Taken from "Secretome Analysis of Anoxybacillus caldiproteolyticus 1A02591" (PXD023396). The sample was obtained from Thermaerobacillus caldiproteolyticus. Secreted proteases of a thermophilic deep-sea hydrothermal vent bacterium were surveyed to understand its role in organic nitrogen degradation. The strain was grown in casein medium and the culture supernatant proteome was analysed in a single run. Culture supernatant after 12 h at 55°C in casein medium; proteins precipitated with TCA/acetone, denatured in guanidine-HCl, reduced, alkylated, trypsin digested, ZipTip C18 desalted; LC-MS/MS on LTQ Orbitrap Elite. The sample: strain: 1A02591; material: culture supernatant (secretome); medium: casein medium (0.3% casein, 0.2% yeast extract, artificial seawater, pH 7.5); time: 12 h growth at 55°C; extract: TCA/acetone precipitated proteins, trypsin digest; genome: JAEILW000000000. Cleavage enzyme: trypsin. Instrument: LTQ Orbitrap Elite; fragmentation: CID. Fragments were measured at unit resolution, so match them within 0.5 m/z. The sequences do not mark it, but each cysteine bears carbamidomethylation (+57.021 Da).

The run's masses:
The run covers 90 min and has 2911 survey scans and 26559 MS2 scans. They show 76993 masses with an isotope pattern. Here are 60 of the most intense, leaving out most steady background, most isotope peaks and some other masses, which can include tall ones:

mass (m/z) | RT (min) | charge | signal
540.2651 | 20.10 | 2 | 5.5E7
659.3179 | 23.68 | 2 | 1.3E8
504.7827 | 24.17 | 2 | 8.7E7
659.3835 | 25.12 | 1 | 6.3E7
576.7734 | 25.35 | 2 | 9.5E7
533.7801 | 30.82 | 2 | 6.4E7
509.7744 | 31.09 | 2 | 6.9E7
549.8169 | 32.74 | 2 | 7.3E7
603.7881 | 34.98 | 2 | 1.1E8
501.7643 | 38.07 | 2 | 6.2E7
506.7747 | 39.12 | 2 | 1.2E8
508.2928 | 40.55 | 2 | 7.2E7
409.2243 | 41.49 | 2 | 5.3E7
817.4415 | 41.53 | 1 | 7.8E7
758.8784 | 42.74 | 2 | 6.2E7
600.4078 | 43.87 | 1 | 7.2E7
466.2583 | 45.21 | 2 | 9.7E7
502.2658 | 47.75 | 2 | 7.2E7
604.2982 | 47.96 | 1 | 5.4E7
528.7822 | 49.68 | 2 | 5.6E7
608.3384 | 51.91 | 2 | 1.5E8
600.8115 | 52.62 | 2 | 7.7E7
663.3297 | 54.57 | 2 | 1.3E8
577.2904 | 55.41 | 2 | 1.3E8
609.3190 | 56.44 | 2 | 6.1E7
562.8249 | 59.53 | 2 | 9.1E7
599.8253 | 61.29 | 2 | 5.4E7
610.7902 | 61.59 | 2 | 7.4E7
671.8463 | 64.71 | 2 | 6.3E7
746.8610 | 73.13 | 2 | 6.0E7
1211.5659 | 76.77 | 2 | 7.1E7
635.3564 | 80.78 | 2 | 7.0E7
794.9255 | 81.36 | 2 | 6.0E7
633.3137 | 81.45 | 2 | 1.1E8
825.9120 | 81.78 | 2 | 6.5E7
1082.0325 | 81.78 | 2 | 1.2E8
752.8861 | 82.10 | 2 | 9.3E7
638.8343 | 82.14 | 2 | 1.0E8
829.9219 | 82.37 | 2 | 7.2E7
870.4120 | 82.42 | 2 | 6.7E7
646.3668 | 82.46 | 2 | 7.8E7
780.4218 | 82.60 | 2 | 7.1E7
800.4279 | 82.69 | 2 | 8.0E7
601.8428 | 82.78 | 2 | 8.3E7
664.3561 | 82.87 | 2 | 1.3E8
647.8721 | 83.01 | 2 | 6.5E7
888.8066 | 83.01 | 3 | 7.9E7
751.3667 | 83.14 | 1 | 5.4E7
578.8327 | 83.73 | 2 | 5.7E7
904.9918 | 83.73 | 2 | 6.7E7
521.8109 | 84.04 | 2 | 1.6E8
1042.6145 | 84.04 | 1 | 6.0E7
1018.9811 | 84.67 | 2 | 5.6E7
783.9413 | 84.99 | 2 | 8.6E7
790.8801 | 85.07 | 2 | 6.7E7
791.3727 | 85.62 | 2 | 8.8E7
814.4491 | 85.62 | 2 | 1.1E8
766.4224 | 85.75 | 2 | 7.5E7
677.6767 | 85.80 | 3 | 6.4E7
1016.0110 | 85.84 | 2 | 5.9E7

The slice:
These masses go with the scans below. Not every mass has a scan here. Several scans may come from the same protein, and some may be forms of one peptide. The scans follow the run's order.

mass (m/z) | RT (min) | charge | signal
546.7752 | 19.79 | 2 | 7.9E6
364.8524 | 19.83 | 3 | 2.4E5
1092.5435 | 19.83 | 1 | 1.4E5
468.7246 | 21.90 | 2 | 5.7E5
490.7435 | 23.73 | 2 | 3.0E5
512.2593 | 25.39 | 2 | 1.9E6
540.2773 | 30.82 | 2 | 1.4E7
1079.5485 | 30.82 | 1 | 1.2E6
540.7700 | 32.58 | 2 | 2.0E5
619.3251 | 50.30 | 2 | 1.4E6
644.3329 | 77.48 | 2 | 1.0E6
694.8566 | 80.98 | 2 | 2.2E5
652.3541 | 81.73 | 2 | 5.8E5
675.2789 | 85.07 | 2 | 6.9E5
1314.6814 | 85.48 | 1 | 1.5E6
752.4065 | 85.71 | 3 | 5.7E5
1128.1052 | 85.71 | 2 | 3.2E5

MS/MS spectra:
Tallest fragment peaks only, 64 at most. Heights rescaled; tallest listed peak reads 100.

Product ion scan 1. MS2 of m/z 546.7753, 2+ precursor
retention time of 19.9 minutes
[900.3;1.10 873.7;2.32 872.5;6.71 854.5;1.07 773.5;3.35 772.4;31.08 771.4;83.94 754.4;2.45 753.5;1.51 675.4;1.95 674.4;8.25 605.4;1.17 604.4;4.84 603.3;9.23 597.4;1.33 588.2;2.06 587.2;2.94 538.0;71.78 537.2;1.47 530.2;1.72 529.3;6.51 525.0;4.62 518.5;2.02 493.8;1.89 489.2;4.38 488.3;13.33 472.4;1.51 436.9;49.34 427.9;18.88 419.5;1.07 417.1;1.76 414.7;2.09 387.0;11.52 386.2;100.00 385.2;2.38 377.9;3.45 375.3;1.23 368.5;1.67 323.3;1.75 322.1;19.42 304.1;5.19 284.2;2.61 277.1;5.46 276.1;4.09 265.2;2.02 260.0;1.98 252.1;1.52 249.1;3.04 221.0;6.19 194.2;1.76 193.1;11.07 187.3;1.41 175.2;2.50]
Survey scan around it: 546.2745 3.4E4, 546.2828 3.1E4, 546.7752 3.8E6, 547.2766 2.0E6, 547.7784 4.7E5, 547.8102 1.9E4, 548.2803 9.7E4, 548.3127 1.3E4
Ions assigned:
175.2 y1 +R
488.3 y4 +ANK
603.3 y5 +D
674.4 y6 +A
771.4 y7 +P
386.2 y7^2+
872.5 y8 +T
436.9 y8^2+
221.0 b2 +GY
322.1 b3 +T
754.4 y7-NH3
427.9 y8-H2O^2+
304.1 b3-H2O
587.2 b6-H2O
193.1 a2
538.0 precursor-H2O^2+
489.2 y4 isotope
604.4 y5 isotope
675.4 y6 isotope
772.4 y7 isotope
Interpretation: GYTPADANKR 0.99

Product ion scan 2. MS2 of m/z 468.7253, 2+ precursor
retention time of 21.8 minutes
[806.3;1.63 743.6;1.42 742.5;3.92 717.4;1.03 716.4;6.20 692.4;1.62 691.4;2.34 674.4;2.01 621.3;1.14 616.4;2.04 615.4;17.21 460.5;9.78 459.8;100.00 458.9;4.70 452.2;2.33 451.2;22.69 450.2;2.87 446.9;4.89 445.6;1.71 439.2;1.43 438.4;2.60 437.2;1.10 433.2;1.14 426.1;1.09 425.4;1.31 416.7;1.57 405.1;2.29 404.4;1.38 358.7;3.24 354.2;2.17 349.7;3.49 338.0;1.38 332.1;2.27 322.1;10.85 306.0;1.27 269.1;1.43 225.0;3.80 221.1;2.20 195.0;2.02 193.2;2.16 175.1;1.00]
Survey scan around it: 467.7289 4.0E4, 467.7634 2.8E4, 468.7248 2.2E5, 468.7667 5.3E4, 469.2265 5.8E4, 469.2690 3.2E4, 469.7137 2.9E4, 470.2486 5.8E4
Ions assigned:
332.1 y3 +ANK
615.4 y6 +PAD
716.4 y7 +T
358.7 y7^2+
221.1 b2 +GY
322.1 b3 +T
193.2 a2
459.8 precursor-H2O^2+
460.5 precursor-NH3^2+
616.4 y6 isotope
717.4 y7 isotope
Interpretation: GYTPADANK 0.40

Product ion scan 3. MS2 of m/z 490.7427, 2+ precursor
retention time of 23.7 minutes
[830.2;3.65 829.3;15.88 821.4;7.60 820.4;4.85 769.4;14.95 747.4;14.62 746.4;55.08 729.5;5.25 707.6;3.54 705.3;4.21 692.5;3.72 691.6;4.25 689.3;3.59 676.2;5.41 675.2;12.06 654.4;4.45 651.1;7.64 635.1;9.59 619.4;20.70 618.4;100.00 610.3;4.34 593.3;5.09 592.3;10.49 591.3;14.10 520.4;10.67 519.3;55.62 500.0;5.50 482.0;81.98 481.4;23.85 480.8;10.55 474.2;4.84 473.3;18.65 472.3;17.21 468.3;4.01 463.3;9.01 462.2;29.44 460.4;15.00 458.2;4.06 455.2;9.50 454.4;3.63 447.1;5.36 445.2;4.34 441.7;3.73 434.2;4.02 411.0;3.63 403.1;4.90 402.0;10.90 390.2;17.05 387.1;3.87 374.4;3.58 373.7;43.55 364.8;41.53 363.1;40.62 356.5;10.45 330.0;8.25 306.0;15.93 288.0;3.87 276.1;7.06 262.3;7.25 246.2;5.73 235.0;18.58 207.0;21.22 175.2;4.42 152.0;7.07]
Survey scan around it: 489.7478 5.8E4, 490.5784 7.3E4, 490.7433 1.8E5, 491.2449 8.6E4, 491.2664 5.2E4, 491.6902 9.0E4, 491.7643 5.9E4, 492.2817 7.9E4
Ions assigned:
175.2 y1 +R
276.1 y2 +T
390.2 y3 +N
519.3 y4 +E
618.4 y5 +V
746.4 y6 +Q
373.7 y6^2+
455.2 y7^2+ +Y
235.0 b2 +AY
363.1 b3 +Q
462.2 b4 +V
591.3 b5 +E
705.3 b6 +N
364.8 y6-H2O^2+
445.2 b4-NH3
207.0 a2
482.0 precursor-H2O^2+
463.3 b4 isotope
520.4 y4 isotope
619.4 y5 isotope
747.4 y6 isotope
Interpretation: AYQVENTR 0.99

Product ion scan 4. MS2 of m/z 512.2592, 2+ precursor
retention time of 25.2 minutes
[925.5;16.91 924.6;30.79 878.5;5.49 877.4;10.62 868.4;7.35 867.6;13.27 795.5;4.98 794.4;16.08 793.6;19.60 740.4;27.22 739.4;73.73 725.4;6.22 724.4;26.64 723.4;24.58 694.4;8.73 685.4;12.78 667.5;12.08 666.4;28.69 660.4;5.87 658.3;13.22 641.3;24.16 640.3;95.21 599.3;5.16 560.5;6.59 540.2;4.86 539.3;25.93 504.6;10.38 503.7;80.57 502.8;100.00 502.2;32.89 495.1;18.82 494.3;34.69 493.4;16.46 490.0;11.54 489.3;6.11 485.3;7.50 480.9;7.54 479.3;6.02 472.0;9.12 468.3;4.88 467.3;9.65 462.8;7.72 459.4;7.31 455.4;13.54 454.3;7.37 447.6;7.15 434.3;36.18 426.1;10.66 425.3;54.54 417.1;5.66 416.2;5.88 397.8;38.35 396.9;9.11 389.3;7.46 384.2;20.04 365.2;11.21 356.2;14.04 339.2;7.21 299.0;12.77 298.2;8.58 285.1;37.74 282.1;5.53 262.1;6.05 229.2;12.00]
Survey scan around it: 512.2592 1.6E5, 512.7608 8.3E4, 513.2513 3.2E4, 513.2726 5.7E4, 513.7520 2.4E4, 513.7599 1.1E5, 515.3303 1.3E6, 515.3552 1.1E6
Ions assigned:
262.1 y2 +DK
425.3 y3 +Y
539.3 y4 +N
640.3 y5 +T
739.4 y6 +V
867.6 y7 +Q
434.3 y7^2+
924.6 y8 +G
462.8 y8^2+
285.1 b3 +VGQ
384.2 b4 +V
485.3 b5 +T
599.3 b6 +N
877.4 b8 +YD
467.3 b5-H2O
502.8 precursor-H2O^2+
540.2 y4 isotope
641.3 y5 isotope
740.4 y6 isotope
868.4 y7 isotope
878.5 b8 isotope
925.5 y8 isotope
Interpretation: VGQVTNYDK 0.99

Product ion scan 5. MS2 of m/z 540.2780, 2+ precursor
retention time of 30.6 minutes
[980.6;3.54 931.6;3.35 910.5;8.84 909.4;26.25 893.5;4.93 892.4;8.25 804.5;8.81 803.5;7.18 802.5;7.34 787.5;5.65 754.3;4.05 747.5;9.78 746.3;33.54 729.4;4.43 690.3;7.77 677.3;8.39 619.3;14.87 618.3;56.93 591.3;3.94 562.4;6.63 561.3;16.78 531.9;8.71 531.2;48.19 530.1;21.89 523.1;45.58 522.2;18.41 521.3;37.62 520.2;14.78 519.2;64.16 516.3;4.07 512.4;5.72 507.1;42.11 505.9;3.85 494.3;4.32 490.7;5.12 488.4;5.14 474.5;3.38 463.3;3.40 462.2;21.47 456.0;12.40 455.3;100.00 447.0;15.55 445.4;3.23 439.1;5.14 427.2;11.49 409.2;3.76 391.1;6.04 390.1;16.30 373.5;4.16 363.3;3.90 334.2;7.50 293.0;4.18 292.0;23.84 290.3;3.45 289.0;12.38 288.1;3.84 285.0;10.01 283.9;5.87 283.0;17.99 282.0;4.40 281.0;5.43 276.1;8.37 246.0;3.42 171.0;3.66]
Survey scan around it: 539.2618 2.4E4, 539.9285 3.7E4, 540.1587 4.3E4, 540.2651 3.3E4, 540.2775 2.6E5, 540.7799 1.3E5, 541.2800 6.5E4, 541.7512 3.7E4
Against scan 3, this peptide measures about 99.07 Da heavier. Shared peaks include that scan's y2, y3, y4, y5, y6 and y7^2+. Moved by the same mass: that scan's b2 to 334.2 (b3 here), b3 to 462.2 (b4 here), b4 to 561.3 (b5 here), b5 to 690.3 (b6 here), b6 to 804.5 (b7 here).
Ions assigned:
276.1 y2 +TR
390.1 y3 +N
519.2 y4 +E
618.3 y5 +V
746.3 y6 +Q
909.4 y7 +Y
455.3 y7^2+
980.6 y8 +A
490.7 y8^2+
171.0 b2 +VA
334.2 b3 +Y
462.2 b4 +Q
561.3 b5 +V
690.3 b6 +E
804.5 b7 +N
729.4 y6-NH3
892.4 y7-NH3
531.2 precursor-H2O^2+
391.1 y3 isotope
463.3 b4 isotope
520.2 y4 isotope
562.4 b5 isotope
619.3 y5 isotope
747.5 y6 isotope
893.5 y7-NH3 isotope
910.5 y7 isotope
Interpretation: VAYQVENTR 0.99

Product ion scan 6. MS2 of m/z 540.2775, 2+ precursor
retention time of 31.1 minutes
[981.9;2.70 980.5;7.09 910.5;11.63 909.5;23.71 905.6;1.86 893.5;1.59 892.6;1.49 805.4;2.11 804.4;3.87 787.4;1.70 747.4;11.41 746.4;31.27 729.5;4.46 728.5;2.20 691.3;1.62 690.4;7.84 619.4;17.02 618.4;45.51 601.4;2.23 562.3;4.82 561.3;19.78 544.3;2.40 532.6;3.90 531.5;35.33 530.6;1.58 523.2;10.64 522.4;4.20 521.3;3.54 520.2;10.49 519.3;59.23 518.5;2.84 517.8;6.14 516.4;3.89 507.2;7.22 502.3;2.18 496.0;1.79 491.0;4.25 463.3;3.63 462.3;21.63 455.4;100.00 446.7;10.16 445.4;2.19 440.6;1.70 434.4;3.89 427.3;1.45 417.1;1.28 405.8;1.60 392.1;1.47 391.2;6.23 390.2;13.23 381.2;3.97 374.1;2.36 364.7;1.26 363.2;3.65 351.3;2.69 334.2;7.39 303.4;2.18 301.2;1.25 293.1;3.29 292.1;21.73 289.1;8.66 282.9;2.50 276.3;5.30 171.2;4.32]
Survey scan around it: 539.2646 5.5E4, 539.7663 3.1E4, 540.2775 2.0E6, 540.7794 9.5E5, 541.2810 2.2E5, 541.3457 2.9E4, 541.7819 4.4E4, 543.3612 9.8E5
The same precursor as scan 5. Shared peaks include that scan's y2, y3, y4, y5, y6, y7, y7^2+ and y8.
Ions assigned:
276.3 y2 +TR
390.2 y3 +N
519.3 y4 +E
618.4 y5 +V
746.4 y6 +Q
909.5 y7 +Y
455.4 y7^2+
980.5 y8 +A
171.2 b2 +VA
334.2 b3 +Y
462.3 b4 +Q
561.3 b5 +V
690.4 b6 +E
804.4 b7 +N
502.3 y4-NH3
601.4 y5-NH3
728.5 y6-H2O
729.5 y6-NH3
544.3 b5-NH3
787.4 b7-NH3
531.5 precursor-H2O^2+
463.3 b4 isotope
520.2 y4 isotope
562.3 b5 isotope
619.4 y5 isotope
691.3 b6 isotope
747.4 y6 isotope
805.4 b7 isotope
910.5 y7 isotope
Interpretation: VAYQVENTR 0.99

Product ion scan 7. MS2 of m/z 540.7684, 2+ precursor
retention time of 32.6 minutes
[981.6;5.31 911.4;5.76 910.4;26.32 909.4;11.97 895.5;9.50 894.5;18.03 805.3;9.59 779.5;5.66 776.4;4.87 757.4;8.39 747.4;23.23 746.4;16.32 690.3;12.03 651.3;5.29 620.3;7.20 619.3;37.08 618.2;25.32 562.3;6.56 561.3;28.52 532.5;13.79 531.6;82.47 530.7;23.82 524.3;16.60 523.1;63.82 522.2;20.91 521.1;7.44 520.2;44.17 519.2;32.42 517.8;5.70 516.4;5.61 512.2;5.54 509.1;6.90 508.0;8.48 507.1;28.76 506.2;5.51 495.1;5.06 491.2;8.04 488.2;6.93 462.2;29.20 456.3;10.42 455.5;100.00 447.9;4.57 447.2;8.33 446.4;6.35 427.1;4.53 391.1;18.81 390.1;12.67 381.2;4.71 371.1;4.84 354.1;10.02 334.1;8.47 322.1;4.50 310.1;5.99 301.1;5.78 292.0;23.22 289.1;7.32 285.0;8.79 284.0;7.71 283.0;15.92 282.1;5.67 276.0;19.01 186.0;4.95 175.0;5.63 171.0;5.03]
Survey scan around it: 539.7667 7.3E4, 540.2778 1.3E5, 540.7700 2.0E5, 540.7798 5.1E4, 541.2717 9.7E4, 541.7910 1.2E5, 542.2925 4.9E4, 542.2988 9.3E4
Compared with scan 5, the neutral mass is about 0.98 Da heavier. The peaks in common include that scan's b2, b3, b4, b5, b6, y2, y7^2+ and y8^2+.
Ions assigned:
175.0 y1 +R
276.0 y2 +T
391.1 y3 +N(deam)
520.2 y4 +E
619.3 y5 +V
310.1 y5^2+
747.4 y6 +Q
910.4 y7 +Y
455.5 y7^2+
981.6 y8 +A
491.2 y8^2+
171.0 b2 +VA
334.1 b3 +Y
462.2 b4 +Q
561.3 b5 +V
690.3 b6 +E
805.3 b7 +N(deam)
531.6 precursor-H2O^2+
521.1 y4 isotope
562.3 b5 isotope
620.3 y5 isotope
911.4 y7 isotope
Interpretation: VAYQVEN(deam)TR 0.99

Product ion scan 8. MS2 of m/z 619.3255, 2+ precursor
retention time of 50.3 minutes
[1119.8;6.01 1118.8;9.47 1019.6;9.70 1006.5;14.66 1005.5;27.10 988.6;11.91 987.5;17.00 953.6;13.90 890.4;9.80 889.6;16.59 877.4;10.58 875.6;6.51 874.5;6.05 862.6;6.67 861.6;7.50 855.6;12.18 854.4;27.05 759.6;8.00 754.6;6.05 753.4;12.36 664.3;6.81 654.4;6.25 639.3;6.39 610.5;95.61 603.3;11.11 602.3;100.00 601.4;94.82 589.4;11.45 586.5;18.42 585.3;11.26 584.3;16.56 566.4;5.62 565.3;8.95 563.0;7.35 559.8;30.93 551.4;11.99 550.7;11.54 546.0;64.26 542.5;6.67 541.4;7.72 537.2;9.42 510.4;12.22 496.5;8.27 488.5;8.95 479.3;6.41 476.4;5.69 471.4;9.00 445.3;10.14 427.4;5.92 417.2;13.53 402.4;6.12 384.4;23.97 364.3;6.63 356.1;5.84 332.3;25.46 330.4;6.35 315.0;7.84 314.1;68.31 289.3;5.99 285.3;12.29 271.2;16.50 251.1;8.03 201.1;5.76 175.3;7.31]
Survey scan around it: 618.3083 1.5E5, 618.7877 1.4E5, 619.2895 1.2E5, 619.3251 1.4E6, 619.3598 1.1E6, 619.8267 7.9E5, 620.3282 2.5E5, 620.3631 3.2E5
Relative to scan 4, the neutral mass is about 214.13 Da heavier. Recurring here: that scan's b3, b4 and b8. Moved by the same mass: scan 4's y2 to 476.4 (y4 here), y3 to 639.3 (y5 here), y4 to 753.4 (y6 here), y5 to 854.4 (y7 here), y6 to 953.6 (y8 here).
Ions assigned:
476.4 y4
639.3 y5 +Y
753.4 y6 +N
854.4 y7 +T
953.6 y8 +V
541.4 y9^2+ +Q
285.3 b3 +VGQ
384.4 b4 +V
877.4 b8
1005.5 b9 +K
1118.8 b10 +L
559.8 b10^2+
987.5 b9-H2O
610.5 precursor-H2O^2+
754.6 y6 isotope
855.6 y7 isotope
1006.5 b9 isotope
1119.8 b10 isotope
Interpretation: VGQVTNYDKLT 0.99

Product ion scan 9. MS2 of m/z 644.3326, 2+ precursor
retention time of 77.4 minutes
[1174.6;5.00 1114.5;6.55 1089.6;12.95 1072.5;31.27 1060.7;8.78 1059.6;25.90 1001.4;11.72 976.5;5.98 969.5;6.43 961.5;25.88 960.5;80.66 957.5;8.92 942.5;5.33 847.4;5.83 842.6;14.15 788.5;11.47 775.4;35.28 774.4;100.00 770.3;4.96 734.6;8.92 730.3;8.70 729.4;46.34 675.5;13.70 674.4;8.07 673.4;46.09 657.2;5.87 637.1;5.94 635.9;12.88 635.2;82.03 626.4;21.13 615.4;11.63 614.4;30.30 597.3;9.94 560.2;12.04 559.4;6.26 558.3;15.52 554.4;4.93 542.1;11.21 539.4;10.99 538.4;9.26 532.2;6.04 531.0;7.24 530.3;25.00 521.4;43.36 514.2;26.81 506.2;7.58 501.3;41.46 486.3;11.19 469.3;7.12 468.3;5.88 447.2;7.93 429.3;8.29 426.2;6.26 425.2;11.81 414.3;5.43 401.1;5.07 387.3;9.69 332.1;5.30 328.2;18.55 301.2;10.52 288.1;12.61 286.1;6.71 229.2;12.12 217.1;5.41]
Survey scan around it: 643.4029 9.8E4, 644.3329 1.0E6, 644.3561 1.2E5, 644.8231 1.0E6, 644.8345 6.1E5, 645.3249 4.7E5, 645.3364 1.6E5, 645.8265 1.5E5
Ions assigned:
301.2 y3 +GPK
414.3 y4 +I
501.3 y5 +S
558.3 y6 +G
673.4 y7 +D
774.4 y8 +T
960.5 y9 +W
1059.6 y10 +V
530.3 y10^2+
1174.6 y11 +D
229.2 b2 +ID
328.2 b3 +V
514.2 b4 +W
942.5 y9-H2O
521.4 y10-H2O^2+
597.3 b5-H2O
770.3 b7-NH3
969.5 b9-H2O
486.3 a4
635.2 precursor-H2O^2+
559.4 y6 isotope
674.4 y7 isotope
775.4 y8 isotope
961.5 y9 isotope
1060.7 y10 isotope
Interpretation: IDVWTDGSIGPK 0.99

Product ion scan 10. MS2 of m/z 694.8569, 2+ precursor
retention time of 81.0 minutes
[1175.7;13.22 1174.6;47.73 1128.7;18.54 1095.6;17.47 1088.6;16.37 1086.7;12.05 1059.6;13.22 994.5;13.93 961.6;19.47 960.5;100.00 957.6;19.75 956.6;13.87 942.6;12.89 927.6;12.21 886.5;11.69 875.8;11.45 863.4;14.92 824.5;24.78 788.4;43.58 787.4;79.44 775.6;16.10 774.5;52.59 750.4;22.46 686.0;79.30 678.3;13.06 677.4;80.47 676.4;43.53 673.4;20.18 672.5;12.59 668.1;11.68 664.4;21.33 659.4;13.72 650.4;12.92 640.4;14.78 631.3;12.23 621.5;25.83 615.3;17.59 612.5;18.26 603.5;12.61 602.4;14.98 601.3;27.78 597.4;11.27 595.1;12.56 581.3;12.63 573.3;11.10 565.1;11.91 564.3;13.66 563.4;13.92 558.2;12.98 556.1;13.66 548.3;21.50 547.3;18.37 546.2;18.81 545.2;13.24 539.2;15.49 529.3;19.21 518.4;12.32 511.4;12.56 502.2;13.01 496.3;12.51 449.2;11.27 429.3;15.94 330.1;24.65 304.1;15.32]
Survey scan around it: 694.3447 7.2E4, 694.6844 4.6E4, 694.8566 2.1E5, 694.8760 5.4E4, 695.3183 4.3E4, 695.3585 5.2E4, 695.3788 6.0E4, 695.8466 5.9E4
Relative to scan 9, the neutral mass is about 101.05 Da heavier. Shared peaks include that scan's y6, y7, y8, y9, y10 and y11. Moved by the same mass: scan 9's b2 to 330.1 (b3 here), b3 to 429.3 (b4 here), b4 to 615.3 (b5 here).
Ions assigned:
558.2 y6
673.4 y7 +D
774.5 y8 +T
960.5 y9 +W
1059.6 y10 +V
1174.6 y11 +D
330.1 b3 +TID
429.3 b4 +V
615.3 b5 +W
1088.6 b10
597.4 b5-H2O
686.0 precursor-H2O^2+
775.6 y8 isotope
961.6 y9 isotope
1175.7 y11 isotope
Interpretation: TIDVWTDGSIGPK 0.99

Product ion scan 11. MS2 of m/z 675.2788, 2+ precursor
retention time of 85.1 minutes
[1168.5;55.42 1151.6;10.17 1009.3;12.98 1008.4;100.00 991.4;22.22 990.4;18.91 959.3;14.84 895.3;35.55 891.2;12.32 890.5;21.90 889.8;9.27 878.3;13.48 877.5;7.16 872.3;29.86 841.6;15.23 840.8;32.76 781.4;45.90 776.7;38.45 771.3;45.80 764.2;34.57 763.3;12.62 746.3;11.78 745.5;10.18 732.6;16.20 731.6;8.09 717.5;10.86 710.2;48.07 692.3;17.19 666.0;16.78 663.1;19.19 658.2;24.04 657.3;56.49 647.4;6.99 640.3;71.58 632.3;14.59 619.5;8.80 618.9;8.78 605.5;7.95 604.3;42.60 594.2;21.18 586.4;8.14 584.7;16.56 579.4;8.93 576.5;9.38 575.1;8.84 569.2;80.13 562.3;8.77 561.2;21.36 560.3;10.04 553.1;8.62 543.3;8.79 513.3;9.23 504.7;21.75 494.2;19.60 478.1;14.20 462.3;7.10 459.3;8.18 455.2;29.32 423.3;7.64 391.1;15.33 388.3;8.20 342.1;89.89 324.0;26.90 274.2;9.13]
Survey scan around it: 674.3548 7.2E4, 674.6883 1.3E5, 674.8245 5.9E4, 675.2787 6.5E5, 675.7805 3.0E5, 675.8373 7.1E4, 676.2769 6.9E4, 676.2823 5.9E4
Ions assigned: nothing assigned
Interpretation: not identified

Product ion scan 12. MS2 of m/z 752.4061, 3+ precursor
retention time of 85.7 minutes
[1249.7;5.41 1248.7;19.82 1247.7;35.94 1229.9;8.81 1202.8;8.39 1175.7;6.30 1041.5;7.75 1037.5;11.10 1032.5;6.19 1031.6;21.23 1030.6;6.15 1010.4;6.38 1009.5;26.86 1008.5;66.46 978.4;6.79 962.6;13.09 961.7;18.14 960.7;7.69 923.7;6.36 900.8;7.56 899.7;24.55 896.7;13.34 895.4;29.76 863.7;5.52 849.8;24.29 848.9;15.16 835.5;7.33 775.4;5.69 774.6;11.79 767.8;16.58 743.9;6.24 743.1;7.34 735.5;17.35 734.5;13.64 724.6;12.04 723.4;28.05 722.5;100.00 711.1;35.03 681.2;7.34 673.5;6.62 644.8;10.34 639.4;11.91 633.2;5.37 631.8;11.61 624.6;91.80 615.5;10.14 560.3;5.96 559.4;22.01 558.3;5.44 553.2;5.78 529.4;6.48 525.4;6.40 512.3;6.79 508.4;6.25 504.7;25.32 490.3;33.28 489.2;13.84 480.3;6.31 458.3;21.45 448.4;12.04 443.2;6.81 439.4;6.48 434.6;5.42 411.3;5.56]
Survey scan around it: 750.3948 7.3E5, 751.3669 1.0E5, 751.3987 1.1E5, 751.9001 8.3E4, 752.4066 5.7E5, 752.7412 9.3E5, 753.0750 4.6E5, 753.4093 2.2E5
Ions assigned:
458.3 y4
559.4 y5 +T
722.5 y6 +Y
835.5 y7 +I
1037.5 y9 +DS
1247.7 y11 +PI
624.6 y11^2+
895.4 b8
448.4 b8^2+
1008.5 b9 +I
504.7 b9^2+
711.1 b13^2+
767.8 b14^2+ +I
848.9 b15^2+ +Y
899.7 b16^2+ +T
615.5 y11-H2O^2+
512.3 b4-NH3
560.3 y5 isotope
723.4 y6 isotope
1009.5 b9 isotope
1248.7 y11 isotope
Interpretation: REDQPIGVIPIDSIYTPVSR 0.99

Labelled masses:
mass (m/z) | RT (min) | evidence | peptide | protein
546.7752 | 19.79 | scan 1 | GYTPADANKR | DNA-directed RNA polymerase subunit alpha (A0A7V9ZA97)
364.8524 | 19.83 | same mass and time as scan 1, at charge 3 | GYTPADANKR | DNA-directed RNA polymerase subunit alpha (A0A7V9ZA97)
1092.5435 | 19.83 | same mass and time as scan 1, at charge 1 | GYTPADANKR | DNA-directed RNA polymerase subunit alpha (A0A7V9ZA97)
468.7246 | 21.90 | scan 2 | GYTPADANK (only a guess) | DNA-directed RNA polymerase subunit alpha (A0A7V9ZA97), if the peptide is right
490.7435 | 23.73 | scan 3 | AYQVENTR | DNA-directed RNA polymerase subunit alpha (A0A7V9ZA97)
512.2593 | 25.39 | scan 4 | VGQVTNYDK | DNA-directed RNA polymerase subunit alpha (A0A7V9ZA97)
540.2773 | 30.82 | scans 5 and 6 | VAYQVENTR | DNA-directed RNA polymerase subunit alpha (A0A7V9ZA97)
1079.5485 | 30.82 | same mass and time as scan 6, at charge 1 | VAYQVENTR | DNA-directed RNA polymerase subunit alpha (A0A7V9ZA97)
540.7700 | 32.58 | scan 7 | VAYQVEN(deam)TR | DNA-directed RNA polymerase subunit alpha (A0A7V9ZA97)
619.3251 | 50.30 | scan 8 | VGQVTNYDKLT | DNA-directed RNA polymerase subunit alpha (A0A7V9ZA97)
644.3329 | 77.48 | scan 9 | IDVWTDGSIGPK | DNA-directed RNA polymerase subunit alpha (A0A7V9ZA97)
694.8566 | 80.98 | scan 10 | TIDVWTDGSIGPK | DNA-directed RNA polymerase subunit alpha (A0A7V9ZA97)
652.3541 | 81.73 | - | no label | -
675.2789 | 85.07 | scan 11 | no label | -
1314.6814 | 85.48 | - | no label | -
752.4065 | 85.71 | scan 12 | REDQPIGVIPIDSIYTPVSR | DNA-directed RNA polymerase subunit alpha (A0A7V9ZA97)
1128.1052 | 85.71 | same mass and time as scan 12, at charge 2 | REDQPIGVIPIDSIYTPVSR | DNA-directed RNA polymerase subunit alpha (A0A7V9ZA97)

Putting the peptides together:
- Scans 1, 3, 4, 5, 6, 7, 8, 9, 10 and 12: 8 peptides of DNA-directed RNA polymerase subunit alpha (HNR31_003793, A0A7V9ZA97, Thermaerobacillus caldiproteolyticus). These scans cover residues 102-162 of its 269 residues. Scan 2 may belong here too.